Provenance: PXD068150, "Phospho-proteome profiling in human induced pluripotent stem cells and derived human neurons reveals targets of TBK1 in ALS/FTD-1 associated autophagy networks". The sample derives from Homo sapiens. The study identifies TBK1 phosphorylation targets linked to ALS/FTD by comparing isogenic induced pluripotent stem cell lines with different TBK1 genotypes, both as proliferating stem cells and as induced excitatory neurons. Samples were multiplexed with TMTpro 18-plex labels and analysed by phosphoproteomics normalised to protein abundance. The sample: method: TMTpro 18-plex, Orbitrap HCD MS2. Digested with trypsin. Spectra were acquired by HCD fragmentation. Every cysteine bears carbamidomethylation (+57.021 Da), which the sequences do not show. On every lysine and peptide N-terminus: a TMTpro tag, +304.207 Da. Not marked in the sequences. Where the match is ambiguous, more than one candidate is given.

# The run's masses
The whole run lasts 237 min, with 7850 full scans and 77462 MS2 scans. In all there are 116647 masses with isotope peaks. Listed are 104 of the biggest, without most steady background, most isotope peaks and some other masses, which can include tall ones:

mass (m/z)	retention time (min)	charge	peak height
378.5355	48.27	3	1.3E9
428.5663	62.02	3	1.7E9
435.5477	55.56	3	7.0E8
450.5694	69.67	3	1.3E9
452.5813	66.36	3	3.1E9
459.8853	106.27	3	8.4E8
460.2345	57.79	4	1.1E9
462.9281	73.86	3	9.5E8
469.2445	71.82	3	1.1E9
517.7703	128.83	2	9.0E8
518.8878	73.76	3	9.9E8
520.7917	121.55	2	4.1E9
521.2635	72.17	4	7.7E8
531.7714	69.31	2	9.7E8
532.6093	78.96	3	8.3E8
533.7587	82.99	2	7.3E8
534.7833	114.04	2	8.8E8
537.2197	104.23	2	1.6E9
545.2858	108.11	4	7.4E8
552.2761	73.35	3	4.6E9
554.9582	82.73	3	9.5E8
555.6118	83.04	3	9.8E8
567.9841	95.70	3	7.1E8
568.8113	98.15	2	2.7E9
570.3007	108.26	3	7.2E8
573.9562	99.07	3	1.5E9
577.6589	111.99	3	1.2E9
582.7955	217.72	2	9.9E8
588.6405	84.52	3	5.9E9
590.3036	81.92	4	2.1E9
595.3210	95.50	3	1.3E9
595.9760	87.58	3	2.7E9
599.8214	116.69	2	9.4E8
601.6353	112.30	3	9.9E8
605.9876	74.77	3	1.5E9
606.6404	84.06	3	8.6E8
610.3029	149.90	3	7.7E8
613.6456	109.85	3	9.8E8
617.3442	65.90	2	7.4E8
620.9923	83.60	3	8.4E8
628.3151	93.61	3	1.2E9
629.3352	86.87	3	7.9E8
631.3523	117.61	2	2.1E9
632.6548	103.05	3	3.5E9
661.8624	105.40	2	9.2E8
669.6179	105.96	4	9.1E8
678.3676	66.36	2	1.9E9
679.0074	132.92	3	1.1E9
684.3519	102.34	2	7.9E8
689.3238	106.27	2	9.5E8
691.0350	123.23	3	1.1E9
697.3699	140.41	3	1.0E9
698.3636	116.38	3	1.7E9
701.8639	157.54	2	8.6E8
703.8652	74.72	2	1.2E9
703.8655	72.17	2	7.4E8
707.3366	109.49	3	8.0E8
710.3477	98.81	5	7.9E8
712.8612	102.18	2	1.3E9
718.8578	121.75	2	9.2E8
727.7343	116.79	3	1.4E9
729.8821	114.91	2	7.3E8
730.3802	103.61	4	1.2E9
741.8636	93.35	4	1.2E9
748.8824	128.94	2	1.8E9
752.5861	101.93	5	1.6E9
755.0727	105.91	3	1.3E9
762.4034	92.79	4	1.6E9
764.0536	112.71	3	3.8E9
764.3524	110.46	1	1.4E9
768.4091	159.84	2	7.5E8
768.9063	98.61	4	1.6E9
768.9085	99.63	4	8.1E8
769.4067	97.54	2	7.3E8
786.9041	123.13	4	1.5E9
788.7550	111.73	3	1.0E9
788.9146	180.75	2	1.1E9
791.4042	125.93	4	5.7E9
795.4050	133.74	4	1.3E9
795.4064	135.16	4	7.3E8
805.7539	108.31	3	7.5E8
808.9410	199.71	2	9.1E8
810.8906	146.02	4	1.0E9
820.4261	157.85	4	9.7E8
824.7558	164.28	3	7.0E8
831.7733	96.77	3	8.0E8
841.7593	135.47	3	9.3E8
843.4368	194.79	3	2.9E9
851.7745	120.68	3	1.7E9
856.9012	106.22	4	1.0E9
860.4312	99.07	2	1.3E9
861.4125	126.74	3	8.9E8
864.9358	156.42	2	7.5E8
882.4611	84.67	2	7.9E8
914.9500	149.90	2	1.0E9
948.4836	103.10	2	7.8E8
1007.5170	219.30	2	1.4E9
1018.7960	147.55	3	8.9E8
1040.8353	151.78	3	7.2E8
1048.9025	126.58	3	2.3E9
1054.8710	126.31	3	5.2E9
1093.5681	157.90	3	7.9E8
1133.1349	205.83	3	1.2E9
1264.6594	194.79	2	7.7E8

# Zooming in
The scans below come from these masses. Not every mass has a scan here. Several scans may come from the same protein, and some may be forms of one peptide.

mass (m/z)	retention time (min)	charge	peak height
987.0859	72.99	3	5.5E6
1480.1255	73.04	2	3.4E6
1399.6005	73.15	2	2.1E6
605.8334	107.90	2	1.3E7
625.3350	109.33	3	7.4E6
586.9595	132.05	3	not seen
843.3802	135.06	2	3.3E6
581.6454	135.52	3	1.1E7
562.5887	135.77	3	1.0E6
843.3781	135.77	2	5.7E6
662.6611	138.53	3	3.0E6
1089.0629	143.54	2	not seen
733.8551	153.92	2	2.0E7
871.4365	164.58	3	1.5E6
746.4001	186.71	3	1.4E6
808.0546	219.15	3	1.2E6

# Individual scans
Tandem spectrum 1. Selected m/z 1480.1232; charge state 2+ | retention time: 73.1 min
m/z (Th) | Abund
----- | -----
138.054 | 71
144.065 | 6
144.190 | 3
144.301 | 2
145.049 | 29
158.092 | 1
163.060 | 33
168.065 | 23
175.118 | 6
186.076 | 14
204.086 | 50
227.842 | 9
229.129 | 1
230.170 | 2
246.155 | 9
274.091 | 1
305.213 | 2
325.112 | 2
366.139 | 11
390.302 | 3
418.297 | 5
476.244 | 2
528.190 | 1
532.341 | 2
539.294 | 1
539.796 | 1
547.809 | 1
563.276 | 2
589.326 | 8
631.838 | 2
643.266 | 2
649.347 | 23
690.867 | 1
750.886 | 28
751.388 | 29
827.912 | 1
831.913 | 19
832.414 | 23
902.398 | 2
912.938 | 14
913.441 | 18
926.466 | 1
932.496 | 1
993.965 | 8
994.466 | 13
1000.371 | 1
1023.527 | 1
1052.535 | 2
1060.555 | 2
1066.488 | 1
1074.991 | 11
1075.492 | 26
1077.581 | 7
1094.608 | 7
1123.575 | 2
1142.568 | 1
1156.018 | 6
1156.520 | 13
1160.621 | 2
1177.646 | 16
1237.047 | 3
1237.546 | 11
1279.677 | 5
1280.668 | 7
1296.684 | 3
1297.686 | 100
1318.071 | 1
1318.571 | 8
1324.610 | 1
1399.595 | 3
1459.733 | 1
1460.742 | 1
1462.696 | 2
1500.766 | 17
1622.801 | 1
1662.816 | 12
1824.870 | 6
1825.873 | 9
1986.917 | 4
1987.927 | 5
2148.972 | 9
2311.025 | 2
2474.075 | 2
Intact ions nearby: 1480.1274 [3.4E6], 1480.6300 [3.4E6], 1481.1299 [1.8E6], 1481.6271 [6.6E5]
Fragment assignments: 1297.686 Y1, 138.054 HexNAc fragment, 204.086 HexNAc, 751.388 Y2^2+ M+1, 750.886 Y2^2+, 649.347 Y1^2+, 832.414 Y3^2+ M+1, 168.065 HexNAc-2H2O, 831.913 Y3^2+, 913.441 Y4^2+ M+1, 1500.766 Y2, 912.938 Y4^2+, 186.076 HexNAc-H2O, 994.466 Y5^2+ M+1, 1662.816 Y3, 366.139 HexHexNAc, 246.155 y2, 1825.873 Y4 M+1, 993.965 Y5^2+, 1094.608 Y0, 144.065 HexNAc fragment, 175.118 y1, 1824.870 Y4, 1987.927 Y5 M+1, 418.297 b1, 1986.917 Y5, 390.302 a1, 305.213 tag ion, 563.276 y5, 476.244 y4, 532.341 b2, 158.092 y1-NH3, 229.129 y2-NH3, 547.809 Y0^2+, 528.190 Hex2HexNAc
Sequence: IN(HexNAc2Hex9)STEAR 0.90

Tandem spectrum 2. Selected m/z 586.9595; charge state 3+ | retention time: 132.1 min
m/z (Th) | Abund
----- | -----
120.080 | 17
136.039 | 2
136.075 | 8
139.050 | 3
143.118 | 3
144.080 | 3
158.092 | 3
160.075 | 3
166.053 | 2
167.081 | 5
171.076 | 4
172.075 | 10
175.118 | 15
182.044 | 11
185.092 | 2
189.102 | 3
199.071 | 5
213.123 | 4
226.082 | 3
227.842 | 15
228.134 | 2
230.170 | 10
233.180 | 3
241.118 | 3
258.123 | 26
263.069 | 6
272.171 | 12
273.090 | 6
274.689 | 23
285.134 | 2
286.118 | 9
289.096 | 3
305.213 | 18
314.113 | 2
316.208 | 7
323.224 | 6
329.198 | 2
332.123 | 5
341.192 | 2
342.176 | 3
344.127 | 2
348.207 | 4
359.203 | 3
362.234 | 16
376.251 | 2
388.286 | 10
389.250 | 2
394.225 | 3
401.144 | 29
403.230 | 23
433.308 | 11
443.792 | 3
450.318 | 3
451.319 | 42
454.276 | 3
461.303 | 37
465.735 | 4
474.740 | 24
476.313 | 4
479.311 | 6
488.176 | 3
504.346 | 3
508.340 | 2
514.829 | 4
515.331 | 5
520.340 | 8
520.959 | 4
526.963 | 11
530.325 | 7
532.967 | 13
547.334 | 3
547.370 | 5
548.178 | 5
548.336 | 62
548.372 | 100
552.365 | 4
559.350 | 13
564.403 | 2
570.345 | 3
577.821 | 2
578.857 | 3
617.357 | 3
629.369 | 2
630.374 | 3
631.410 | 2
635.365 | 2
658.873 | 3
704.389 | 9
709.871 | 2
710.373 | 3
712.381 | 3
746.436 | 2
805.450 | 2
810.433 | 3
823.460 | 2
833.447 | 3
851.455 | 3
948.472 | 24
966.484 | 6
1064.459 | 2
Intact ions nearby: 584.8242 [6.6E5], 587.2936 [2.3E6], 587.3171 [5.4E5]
Fragment assignments: 548.372 y2, 548.336 b3, 451.319 y1, 461.303 b2, 274.689 y2^2+, 305.213 tag ion, 120.080 Imm-F, 362.234 b1, 433.308 a2, 704.389 b5-H3PO4, 520.340 a3, 316.208 y3-CH4SO^2+, 530.325 b3-H2O, 966.484 b7-H3PO4, 263.069 DM(ox) internal, 348.207 y3^2+, 617.357 b4-H2O, 851.455 b6-H3PO4, 810.433 y4, 631.410 y3-CH4SO, 635.365 b4, 1064.459 b7, 746.436 y4-CH4SO
Sequence: GVSSS(ph)FDM(ox)PK 0.95

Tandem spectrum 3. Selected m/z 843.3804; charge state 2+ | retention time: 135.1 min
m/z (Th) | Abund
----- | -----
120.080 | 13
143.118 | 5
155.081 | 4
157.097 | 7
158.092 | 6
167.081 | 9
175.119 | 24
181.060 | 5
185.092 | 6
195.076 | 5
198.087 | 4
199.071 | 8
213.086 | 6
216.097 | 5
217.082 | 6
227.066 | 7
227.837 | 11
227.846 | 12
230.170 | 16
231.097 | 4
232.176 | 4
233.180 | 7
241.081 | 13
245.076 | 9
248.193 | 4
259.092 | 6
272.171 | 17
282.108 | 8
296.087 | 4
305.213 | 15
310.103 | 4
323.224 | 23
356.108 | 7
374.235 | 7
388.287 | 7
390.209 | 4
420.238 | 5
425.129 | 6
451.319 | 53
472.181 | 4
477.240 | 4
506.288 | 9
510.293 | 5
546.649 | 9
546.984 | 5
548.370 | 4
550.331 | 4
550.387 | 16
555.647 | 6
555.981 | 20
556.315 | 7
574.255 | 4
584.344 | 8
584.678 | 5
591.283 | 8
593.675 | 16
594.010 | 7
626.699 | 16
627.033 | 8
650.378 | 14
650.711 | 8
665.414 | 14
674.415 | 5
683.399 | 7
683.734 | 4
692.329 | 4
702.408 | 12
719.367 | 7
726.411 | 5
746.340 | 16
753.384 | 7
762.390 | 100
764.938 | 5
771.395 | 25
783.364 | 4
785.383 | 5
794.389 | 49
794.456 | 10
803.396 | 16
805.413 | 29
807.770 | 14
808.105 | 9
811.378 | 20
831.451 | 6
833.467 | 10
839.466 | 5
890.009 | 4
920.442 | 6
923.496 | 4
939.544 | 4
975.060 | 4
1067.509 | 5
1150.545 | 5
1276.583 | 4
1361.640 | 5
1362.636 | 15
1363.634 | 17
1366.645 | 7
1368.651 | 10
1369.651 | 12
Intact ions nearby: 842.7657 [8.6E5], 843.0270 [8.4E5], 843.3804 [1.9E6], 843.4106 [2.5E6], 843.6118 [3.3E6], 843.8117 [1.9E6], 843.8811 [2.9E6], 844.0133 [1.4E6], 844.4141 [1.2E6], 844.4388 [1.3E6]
Fragment assignments: 794.389 precursor-H3PO4^2+, 805.413 y7, 175.119 y1, 811.378 precursor-CH4SO^2+, 305.213 tag ion, 120.080 Imm-F, 591.283 y5, 158.092 y1-NH3, 920.442 y8, 1150.545 y10-CH4SO, 1067.509 y9, 477.240 y4, 783.364 b4-H3PO4, 390.209 y3, 692.329 y6, 574.255 y5-NH3
Sequence: S(ph)M(ox)FDLTNSSQR 0.99

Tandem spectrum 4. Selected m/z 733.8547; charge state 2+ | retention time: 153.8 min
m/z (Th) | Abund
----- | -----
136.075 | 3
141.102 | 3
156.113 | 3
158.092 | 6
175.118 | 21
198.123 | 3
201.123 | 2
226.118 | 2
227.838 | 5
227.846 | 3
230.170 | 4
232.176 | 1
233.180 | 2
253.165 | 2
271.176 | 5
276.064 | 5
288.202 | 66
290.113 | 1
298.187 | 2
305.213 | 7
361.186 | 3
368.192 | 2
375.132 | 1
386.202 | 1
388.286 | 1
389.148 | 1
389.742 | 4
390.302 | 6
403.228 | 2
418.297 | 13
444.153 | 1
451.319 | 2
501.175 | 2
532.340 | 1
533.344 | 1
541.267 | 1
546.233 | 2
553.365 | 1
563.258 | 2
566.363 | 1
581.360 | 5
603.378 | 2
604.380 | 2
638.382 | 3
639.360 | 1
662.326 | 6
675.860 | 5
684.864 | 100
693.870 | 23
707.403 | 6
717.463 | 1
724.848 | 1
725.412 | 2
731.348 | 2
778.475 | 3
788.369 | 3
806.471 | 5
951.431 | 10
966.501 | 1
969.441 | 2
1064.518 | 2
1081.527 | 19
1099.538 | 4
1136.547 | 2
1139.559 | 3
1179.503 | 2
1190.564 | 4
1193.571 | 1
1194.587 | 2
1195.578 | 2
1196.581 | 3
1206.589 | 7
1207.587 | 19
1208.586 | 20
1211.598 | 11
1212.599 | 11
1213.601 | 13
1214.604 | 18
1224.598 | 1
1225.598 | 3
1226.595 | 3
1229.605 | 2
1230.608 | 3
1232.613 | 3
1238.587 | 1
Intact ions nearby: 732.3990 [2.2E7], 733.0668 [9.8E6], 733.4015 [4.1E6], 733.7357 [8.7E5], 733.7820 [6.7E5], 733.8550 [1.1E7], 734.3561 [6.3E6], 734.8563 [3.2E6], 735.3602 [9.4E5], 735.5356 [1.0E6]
Fragment assignments: 684.864 precursor-H3PO4^2+, 288.202 y2, 175.118 y1, 1081.527 b7-H3PO4, 418.297 b1, 951.431 y8-H3PO4, 305.213 tag ion, 662.326 y5, 707.403 b4-H3PO4, 158.092 y1-NH3, 390.302 a1, 581.360 b2, 806.471 b5-H3PO4, 271.176 y2-NH3, 276.064 CD internal, 136.075 Imm-Y, 788.369 y7-H3PO4, 638.382 b3, 563.258 y4, 403.228 y3, 1179.503 b7, 546.233 y4-NH3, 731.348 y6-H3PO4, 724.848 precursor-H2O^2+, 553.365 a2, 966.501 b6-H3PO4, 389.148 CDL internal, 386.202 y3-NH3, 375.132 VCD internal
Sequence: LYGS(ph)VCDLR 0.99

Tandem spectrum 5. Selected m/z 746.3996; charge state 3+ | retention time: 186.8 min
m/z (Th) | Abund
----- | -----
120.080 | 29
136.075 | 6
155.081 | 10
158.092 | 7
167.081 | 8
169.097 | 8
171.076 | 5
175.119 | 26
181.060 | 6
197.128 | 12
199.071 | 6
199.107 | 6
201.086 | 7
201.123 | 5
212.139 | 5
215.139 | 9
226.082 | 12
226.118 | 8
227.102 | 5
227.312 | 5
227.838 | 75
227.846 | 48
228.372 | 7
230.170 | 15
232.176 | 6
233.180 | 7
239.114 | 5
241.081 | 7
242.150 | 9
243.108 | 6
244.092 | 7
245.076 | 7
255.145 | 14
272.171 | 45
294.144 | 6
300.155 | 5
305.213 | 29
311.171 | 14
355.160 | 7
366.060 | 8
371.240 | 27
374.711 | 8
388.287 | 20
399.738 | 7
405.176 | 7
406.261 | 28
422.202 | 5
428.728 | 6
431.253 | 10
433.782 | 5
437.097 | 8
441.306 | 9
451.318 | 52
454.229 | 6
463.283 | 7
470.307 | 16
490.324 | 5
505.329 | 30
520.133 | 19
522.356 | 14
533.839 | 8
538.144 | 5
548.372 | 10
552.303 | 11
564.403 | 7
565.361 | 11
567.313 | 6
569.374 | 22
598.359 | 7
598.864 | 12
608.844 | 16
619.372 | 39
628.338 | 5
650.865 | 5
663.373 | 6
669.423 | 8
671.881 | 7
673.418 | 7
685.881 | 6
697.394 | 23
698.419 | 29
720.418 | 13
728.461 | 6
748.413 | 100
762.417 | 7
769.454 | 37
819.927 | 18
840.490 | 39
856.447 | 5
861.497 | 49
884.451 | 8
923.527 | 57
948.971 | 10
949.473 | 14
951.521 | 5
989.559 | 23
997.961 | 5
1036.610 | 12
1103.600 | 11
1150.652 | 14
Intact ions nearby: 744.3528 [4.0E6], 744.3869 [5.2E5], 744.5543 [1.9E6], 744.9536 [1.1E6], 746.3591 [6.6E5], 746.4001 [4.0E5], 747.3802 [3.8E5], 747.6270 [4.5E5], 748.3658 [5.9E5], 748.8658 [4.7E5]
Fragment assignments: 748.413 b4, 923.527 y9-H3PO4, 861.497 b5, 272.171 y2, 840.490 y8, 619.372 b3, 769.454 y7, 505.329 b2, 305.213 tag ion, 698.419 y6, 406.261 b1, 371.240 y3, 175.119 y1, 989.559 b6, 569.374 y5, 470.307 y4, 1150.652 y11-H3PO4, 255.145 y2-NH3, 720.418 a4, 226.082 NE-H2O internal, 197.128 VP internal, 1036.610 y10-H3PO4, 1103.600 b7, 242.150 LQ internal, 244.092 NE internal, 201.086 AE internal, 158.092 y1-NH3, 243.108 QN internal, 300.155 AEV internal
Sequence: TVNELQNLT(ph)AAEVVVPR 0.99

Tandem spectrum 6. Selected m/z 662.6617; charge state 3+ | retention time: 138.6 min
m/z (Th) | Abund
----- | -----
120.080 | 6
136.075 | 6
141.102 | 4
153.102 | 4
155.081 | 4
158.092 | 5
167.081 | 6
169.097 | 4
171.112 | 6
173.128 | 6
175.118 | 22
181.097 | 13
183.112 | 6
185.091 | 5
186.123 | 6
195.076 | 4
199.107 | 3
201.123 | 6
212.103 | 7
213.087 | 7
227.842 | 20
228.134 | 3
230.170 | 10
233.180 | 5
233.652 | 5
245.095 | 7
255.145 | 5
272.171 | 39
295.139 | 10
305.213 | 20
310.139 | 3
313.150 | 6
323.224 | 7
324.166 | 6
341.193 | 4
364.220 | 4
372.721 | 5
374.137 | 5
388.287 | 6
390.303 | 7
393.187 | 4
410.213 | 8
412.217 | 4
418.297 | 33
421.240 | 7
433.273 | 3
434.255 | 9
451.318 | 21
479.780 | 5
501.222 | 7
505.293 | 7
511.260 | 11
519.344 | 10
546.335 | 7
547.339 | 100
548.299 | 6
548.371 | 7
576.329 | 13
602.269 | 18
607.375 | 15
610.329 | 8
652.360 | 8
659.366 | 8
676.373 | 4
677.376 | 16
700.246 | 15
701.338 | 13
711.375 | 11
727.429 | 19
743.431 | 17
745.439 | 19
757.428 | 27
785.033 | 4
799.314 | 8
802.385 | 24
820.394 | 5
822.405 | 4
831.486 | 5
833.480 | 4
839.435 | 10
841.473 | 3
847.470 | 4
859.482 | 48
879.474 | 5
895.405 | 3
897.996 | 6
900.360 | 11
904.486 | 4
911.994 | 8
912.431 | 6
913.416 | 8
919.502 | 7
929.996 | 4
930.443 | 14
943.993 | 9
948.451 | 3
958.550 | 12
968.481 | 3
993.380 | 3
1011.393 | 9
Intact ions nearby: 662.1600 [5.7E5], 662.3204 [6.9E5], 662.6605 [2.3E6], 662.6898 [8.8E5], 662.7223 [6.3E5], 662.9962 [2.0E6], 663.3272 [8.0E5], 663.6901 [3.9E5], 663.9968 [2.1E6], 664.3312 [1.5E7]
Fragment assignments: 547.339 b2, 859.482 b5, 272.171 y2, 418.297 b1, 802.385 y7-H3PO4, 175.118 y1, 305.213 tag ion, 745.439 b4, 727.429 b4-H2O, 602.269 y5-H3PO4, 700.246 y5, 930.443 y8-H3PO4, 181.097 PT-H2O internal, 701.338 y6-H3PO4, 958.550 b6, 900.360 y7, 295.139 PTN-H2O internal, 519.344 a2, 1011.393 y8-NH3, 799.314 y6, 390.303 a1, 501.222 y4-H3PO4, 313.150 PTN internal, 173.128 TV-CO internal, 201.123 TV internal, 183.112 TV-H2O internal, 171.112 PT-CO internal, 158.092 y1-NH3, 255.145 y2-NH3, 831.486 a5, 412.217 PTNV internal, 341.193 y3-H3PO4, 841.473 b5-H2O, 228.134 VQ internal, 199.107 PT internal
Sequence: LEPTNVQTVTCS(ph)PR 0.99

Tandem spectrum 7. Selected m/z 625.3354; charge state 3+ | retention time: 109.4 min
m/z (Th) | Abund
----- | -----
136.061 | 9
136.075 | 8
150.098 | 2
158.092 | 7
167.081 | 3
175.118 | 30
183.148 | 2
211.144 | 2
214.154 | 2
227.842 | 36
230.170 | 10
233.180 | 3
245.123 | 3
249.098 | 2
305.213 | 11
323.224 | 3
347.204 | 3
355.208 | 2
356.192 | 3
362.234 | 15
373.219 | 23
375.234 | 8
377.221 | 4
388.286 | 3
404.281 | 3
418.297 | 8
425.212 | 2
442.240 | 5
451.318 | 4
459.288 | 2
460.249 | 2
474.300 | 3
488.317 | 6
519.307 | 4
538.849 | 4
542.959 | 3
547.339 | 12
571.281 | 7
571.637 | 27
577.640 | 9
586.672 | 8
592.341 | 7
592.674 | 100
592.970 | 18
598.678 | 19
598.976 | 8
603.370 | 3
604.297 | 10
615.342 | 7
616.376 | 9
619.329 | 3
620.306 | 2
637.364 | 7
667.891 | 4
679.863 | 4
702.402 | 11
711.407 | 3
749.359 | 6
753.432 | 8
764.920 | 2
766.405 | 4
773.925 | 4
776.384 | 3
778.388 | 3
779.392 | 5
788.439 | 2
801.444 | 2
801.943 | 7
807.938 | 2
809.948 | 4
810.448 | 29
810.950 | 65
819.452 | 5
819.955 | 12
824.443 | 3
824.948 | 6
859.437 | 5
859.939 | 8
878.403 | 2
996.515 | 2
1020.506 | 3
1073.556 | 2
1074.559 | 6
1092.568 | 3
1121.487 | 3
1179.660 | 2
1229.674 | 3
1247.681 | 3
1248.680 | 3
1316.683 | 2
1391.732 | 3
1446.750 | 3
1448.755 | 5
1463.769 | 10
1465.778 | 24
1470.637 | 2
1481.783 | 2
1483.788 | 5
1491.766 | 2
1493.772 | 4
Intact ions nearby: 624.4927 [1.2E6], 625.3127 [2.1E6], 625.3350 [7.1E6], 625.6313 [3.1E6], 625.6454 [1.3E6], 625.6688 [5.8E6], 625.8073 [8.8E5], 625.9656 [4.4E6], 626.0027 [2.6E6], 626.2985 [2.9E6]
Fragment assignments: 592.674 precursor-H3PO4^3+, 175.118 y1, 373.219 y3, 547.339 b2, 702.402 b7-H3PO4^2+, 305.213 tag ion, 418.297 b1, 615.342 y8-H3PO4^2+, 158.092 y1-NH3, 571.281 y5-H3PO4, 442.240 y4-H3PO4, 538.849 b4^2+, 679.863 y9-H3PO4^2+, 667.891 b6^2+, 1229.674 y8-H3PO4, 356.192 y3-NH3, 603.370 b5^2+, 619.329 precursor-H2O^3+, 355.208 y3-H2O, 788.439 EPKE internal
Sequence: LEPKEES(ph)PTR 0.99

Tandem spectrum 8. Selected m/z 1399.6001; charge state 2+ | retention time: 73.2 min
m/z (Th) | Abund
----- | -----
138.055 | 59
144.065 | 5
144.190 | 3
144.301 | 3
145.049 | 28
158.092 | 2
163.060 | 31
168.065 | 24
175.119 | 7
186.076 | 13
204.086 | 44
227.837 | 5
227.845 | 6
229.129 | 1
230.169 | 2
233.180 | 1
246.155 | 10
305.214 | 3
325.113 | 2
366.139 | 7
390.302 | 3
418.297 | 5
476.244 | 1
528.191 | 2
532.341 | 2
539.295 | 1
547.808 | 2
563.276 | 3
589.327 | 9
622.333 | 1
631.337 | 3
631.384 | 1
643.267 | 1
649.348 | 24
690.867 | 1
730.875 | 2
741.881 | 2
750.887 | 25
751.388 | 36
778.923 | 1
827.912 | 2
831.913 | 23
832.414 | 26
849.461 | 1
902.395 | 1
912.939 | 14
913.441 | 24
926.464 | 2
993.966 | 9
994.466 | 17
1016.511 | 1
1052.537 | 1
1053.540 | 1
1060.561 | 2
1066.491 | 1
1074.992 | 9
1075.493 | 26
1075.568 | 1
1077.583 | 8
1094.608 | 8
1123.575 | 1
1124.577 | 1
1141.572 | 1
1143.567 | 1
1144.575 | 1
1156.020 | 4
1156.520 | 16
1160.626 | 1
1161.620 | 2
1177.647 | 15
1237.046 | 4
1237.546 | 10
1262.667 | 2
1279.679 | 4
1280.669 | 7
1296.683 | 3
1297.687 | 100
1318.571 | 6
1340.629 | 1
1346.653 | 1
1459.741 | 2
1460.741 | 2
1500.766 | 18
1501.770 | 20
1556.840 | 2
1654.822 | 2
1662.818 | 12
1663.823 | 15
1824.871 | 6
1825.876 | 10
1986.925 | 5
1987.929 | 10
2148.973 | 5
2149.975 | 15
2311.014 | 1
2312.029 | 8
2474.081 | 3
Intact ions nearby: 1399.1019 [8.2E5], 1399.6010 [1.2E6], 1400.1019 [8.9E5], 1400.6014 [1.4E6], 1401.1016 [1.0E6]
Fragment assignments: 1297.687 Y1, 138.055 HexNAc fragment, 204.086 HexNAc, 751.388 Y2^2+ M+1, 832.414 Y3^2+ M+1, 750.887 Y2^2+, 913.441 Y4^2+ M+1, 649.348 Y1^2+, 168.065 HexNAc-2H2O, 831.913 Y3^2+, 1501.770 Y2 M+1, 1500.766 Y2, 994.466 Y5^2+ M+1, 1663.823 Y3 M+1, 912.939 Y4^2+, 186.076 HexNAc-H2O, 1662.818 Y3, 246.155 y2, 1987.929 Y5 M+1, 1825.876 Y4 M+1, 993.966 Y5^2+, 1094.608 Y0, 366.139 HexHexNAc, 175.119 y1, 1824.871 Y4, 418.297 b1, 1986.925 Y5, 144.065 HexNAc fragment, 390.302 a1, 305.214 tag ion, 563.276 y5, 547.808 Y0^2+, 158.092 y1-NH3, 532.341 b2, 528.191 Hex2HexNAc, 476.244 y4, 849.461 b5, 229.129 y2-NH3
Sequence: IN(HexNAc2Hex8)STEAR picked at isotope +1 0.90

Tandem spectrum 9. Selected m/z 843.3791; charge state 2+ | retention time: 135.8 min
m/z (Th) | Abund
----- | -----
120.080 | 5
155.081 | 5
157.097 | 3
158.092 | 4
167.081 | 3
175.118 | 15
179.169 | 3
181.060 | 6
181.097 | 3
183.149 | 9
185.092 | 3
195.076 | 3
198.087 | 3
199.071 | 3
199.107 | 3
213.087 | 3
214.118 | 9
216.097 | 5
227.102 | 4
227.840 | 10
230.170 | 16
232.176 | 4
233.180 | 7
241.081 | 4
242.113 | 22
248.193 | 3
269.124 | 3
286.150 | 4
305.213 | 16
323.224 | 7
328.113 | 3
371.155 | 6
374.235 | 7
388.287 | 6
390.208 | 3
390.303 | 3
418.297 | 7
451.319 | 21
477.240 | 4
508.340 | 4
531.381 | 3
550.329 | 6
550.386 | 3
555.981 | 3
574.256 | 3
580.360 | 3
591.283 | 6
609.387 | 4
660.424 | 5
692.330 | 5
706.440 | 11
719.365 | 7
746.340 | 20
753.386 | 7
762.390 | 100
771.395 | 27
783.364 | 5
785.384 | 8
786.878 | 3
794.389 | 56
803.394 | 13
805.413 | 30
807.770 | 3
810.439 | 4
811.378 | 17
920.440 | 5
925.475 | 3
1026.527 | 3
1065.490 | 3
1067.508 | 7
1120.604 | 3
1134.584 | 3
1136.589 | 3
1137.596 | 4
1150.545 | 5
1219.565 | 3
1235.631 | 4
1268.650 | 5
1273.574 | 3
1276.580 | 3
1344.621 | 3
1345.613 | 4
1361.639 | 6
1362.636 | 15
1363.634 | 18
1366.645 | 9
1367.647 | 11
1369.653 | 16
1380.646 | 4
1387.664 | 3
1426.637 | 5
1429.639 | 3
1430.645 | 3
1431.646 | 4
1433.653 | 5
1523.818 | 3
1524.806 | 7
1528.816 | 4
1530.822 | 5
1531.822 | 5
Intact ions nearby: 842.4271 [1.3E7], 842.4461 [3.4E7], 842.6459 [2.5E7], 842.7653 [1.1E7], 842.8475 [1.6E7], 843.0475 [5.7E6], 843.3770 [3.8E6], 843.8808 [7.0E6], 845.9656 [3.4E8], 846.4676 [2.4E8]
The same precursor as scan 3. The peaks in common include that scan's y1, y3, y4, y5, y6, y7, y8 and y9.
Fragment assignments: 794.389 precursor-H3PO4^2+, 805.413 y7, 811.378 precursor-CH4SO^2+, 305.213 tag ion, 175.118 y1, 1067.508 y9, 591.283 y5, 1150.545 y10-CH4SO, 783.364 b4-H3PO4, 120.080 Imm-F, 692.330 y6, 920.440 y8, 286.150 y2-NH3, 477.240 y4, 158.092 y1-NH3, 390.208 y3, 574.256 y5-NH3
Sequence: S(ph)M(ox)FDLTNSSQR 0.99
Probably co-isolated: LLETTEEDK/2 at m/z 843.48, with 451.319 y1, 531.381 b2, 660.424 b3, 925.475 y5, 1026.527 y6, 1120.604 b7, 1235.631 b8, 1268.650 y8

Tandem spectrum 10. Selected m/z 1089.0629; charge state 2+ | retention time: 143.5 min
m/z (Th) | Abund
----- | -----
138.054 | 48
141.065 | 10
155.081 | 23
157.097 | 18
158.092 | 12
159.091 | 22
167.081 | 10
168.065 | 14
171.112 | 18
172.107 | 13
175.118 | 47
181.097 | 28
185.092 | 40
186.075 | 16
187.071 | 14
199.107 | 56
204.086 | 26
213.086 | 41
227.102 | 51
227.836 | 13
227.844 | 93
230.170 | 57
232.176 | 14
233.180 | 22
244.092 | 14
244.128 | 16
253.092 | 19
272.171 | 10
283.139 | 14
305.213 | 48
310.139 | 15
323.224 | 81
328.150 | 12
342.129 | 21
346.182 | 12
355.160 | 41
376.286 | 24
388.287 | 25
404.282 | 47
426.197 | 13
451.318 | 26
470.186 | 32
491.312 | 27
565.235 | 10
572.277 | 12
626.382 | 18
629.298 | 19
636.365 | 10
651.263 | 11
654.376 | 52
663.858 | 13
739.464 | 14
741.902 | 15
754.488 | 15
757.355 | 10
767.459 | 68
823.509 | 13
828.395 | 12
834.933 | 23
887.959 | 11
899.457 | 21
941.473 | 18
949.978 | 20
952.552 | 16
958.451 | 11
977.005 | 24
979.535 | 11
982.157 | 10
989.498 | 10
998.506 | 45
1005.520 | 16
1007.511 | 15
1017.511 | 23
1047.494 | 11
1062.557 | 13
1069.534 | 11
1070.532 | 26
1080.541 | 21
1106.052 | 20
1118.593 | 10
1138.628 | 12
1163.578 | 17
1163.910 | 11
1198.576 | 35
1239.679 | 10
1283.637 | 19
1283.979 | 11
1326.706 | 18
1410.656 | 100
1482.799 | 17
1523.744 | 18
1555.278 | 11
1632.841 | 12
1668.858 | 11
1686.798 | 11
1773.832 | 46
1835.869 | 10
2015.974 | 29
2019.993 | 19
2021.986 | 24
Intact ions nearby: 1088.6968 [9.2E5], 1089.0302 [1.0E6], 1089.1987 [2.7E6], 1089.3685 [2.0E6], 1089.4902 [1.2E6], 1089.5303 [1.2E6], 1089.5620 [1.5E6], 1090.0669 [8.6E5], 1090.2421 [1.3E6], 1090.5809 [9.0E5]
Fragment assignments: 1410.656 y13, 767.459 b4, 654.376 b3, 305.213 tag ion, 404.282 b1, 175.118 y1, 1773.832 y16, 1198.576 y11, 470.186 PDEQ internal, 491.312 b2, 376.286 a1, 1080.541 precursor-NH3^2+, 342.129 PDE internal, 629.298 y6, 1523.744 y14, 626.382 a3, 941.473 y9, 283.139 QGP internal, 739.464 a4, 572.277 y5, 158.092 y1-NH3, 828.395 y8, 346.182 y3, 1069.534 y10, 979.535 b6, 1686.798 y15, 757.355 y7, 636.365 b3-H2O
Sequence: VSYIPDEQIAQGPENGR 0.99

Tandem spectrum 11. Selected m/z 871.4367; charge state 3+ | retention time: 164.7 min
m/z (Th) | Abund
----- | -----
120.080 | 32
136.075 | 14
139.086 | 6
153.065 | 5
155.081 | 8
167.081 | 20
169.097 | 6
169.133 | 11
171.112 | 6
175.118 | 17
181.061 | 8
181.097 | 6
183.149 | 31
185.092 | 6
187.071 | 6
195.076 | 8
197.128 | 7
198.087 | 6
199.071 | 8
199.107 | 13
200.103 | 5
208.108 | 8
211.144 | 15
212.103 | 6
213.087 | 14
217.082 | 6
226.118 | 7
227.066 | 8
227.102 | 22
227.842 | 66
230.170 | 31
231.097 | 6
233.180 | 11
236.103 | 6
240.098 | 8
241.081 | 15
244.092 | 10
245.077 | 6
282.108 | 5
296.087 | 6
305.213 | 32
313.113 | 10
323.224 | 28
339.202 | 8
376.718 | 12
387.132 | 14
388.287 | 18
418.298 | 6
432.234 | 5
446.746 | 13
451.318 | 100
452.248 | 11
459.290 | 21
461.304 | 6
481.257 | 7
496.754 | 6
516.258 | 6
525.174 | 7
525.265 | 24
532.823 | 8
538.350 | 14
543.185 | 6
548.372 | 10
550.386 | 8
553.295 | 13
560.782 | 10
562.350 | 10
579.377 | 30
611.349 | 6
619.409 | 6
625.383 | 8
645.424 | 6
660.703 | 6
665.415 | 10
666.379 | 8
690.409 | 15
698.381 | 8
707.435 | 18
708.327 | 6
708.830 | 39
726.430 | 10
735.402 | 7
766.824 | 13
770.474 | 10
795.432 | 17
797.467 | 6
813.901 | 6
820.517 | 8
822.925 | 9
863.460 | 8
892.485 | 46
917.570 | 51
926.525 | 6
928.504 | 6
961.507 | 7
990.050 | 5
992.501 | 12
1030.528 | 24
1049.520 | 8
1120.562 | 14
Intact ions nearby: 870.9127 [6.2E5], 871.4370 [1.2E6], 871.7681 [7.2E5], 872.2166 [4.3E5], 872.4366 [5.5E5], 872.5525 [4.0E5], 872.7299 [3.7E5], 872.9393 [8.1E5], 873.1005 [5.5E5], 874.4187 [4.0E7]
Fragment assignments: 451.318 y1, 917.570 y5, 305.213 tag ion, 120.080 Imm-F, 579.377 y2, 459.290 y5^2+, 707.435 y3, 690.409 y3-NH3, 1120.562 b8-H3PO4, 553.295 b2, 992.501 b6-H3PO4, 452.248 b1, 562.350 y2-NH3, 339.202 PLQ internal, 666.379 b3, 863.460 b5-H3PO4, 820.517 y4, 1049.520 b7-H3PO4, 532.823 y6^2+, 735.402 b4-H3PO4
Sequence: M(ox)TLS(ph)QEGAQDSFPLQQK 0.99

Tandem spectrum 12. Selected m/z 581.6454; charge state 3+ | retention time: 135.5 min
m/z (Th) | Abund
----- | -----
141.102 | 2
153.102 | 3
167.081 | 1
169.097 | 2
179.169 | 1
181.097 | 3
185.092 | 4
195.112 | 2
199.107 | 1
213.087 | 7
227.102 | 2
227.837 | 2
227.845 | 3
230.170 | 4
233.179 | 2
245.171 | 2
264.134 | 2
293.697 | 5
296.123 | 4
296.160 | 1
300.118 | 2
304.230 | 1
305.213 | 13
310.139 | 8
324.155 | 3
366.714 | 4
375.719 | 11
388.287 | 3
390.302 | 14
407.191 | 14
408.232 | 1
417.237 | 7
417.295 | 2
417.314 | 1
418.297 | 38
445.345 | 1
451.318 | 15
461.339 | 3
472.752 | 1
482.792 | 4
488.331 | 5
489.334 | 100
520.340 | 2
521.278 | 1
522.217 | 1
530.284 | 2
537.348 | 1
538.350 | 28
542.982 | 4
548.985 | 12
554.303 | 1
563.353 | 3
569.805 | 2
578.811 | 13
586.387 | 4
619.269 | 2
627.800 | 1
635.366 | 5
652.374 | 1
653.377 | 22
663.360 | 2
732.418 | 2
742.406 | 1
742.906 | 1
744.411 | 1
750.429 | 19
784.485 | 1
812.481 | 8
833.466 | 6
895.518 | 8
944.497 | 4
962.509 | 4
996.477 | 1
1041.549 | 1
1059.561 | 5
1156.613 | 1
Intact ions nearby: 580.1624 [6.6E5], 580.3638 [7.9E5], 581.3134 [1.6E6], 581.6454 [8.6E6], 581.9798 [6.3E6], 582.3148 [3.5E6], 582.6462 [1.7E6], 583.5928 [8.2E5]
Fragment assignments: 489.334 b2, 418.297 b1, 538.350 y2, 653.377 y3, 750.429 y4, 451.318 y1, 390.302 a1, 578.811 y8-H3PO4^2+, 305.213 tag ion, 548.985 precursor-H3PO4^3+, 375.719 y4^2+, 895.518 b6-H3PO4, 812.481 b5, 213.087 PD internal, 417.237 y5-H3PO4^2+, 833.466 y5-H3PO4, 635.366 y3-H2O, 1059.561 y7-H3PO4, 586.387 b3, 185.092 PD-CO internal, 366.714 y4-H2O^2+, 962.509 y6-H3PO4, 461.339 a2, 324.155 PPE internal, 195.112 PP internal, 141.102 AP-CO internal, 732.418 y4-H2O, 530.284 y7-H3PO4^2+, 169.097 AP internal, 520.340 y2-H2O, 300.118 PDS internal, 227.102 PE internal, 1156.613 y8-H3PO4, 784.485 a5, 627.800 y8^2+, 199.107 PE-CO internal
Sequence: IAPPET(ph)PDSK 0.99

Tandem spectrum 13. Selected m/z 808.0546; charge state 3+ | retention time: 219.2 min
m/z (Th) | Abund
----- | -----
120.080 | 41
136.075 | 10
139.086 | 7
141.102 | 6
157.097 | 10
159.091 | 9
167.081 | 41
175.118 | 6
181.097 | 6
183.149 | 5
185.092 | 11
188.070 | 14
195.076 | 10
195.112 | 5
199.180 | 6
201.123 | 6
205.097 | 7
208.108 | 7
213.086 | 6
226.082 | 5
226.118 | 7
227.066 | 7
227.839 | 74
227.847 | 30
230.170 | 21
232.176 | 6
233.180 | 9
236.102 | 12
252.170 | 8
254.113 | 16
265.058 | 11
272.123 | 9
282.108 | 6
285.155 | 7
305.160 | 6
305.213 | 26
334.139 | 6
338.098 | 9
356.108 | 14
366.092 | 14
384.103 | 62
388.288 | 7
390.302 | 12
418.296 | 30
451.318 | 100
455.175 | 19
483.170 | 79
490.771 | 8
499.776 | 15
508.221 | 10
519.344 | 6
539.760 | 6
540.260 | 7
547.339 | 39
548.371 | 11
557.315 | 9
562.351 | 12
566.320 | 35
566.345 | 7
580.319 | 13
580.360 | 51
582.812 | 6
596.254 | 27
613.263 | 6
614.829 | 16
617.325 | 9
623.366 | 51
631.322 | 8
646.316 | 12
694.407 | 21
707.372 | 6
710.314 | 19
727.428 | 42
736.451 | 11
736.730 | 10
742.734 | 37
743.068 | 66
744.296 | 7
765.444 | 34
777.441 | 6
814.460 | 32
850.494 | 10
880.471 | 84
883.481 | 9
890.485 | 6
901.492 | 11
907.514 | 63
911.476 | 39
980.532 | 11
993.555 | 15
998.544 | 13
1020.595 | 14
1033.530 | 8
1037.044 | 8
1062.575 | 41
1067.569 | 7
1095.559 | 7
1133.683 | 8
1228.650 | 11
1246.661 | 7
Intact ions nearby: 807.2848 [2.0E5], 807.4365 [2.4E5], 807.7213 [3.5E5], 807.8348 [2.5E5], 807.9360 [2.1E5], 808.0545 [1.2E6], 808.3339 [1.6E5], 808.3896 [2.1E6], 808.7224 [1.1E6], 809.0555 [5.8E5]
Fragment assignments: 451.318 y1, 880.471 b5, 580.360 y2, 727.428 y3, 1062.575 b7-H3PO4, 120.080 Imm-F, 547.339 b2, 765.444 b4, 814.460 y4, 418.296 b1, 305.213 tag ion, 694.407 b3, 254.113 PSS-H2O internal, 993.555 b6, 499.776 y6^2+, 998.544 y6, 390.302 a1, 562.351 y2-H2O, 901.492 y5, 980.532 y6-H2O, 883.481 y5-H2O, 272.123 PSS internal, 490.771 y6-H2O^2+, 1067.569 y7-H3PO4, 334.139 FAD internal, 582.812 y8-H3PO4^2+, 519.344 a2
Sequence: IEFADLS(ph)PS(ph)PSSFEK 0.95

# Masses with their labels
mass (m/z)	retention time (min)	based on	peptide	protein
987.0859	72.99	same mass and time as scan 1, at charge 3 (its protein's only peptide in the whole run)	IN(HexNAc2Hex9)STEAR	OGFOD3 (rests on one peptide)
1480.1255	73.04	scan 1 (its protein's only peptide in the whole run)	IN(HexNAc2Hex9)STEAR	OGFOD3 (rests on one peptide)
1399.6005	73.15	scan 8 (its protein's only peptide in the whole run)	IN(HexNAc2Hex8)STEAR picked at isotope +1	OGFOD3 (rests on one peptide)
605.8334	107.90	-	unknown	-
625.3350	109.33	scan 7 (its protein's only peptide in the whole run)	LEPKEES(ph)PTR	SIRT6 (rests on one peptide)
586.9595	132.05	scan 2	GVSSS(ph)FDM(ox)PK	FGD6
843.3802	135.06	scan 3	S(ph)M(ox)FDLTNSSQR	TC2N
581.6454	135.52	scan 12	IAPPET(ph)PDSK	IGF2BP1
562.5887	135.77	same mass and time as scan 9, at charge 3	S(ph)M(ox)FDLTNSSQR	TC2N
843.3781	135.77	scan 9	S(ph)M(ox)FDLTNSSQR	TC2N
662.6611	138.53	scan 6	LEPTNVQTVTCS(ph)PR	CDC6
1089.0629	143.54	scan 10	VSYIPDEQIAQGPENGR	IGF2BP1
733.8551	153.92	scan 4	LYGS(ph)VCDLR	TC2N
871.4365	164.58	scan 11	M(ox)TLS(ph)QEGAQDSFPLQQK	CDC6
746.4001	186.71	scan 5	TVNELQNLT(ph)AAEVVVPR	IGF2BP1
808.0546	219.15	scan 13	IEFADLS(ph)PS(ph)PSSFEK	FGD6

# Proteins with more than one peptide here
- Scans 2 and 13: 2 peptides of FYVE, RhoGEF and PH domain-containing protein 6 (FGD6, Q6ZV73). These scans cover residues 220-234 and 550-559 of its 1430 residues.
- Scans 3, 4 and 9: 2 peptides of Tandem C2 domains nuclear protein (TC2N, Q8N9U0). These scans cover residues 153-161 and 174-184 of its 490 residues.
- Scans 5, 10 and 12: 3 peptides of Insulin-like growth factor 2 mRNA-binding protein 1 (IGF2BP1, Q9NZI8). These scans cover residues 151-167, 441-450 and 509-525 of its 577 residues.
- Scans 6 and 11: 2 peptides of Cell division control protein 6 homolog (CDC6, Q99741). These scans cover residues 34-47 and 446-462 of its 560 residues.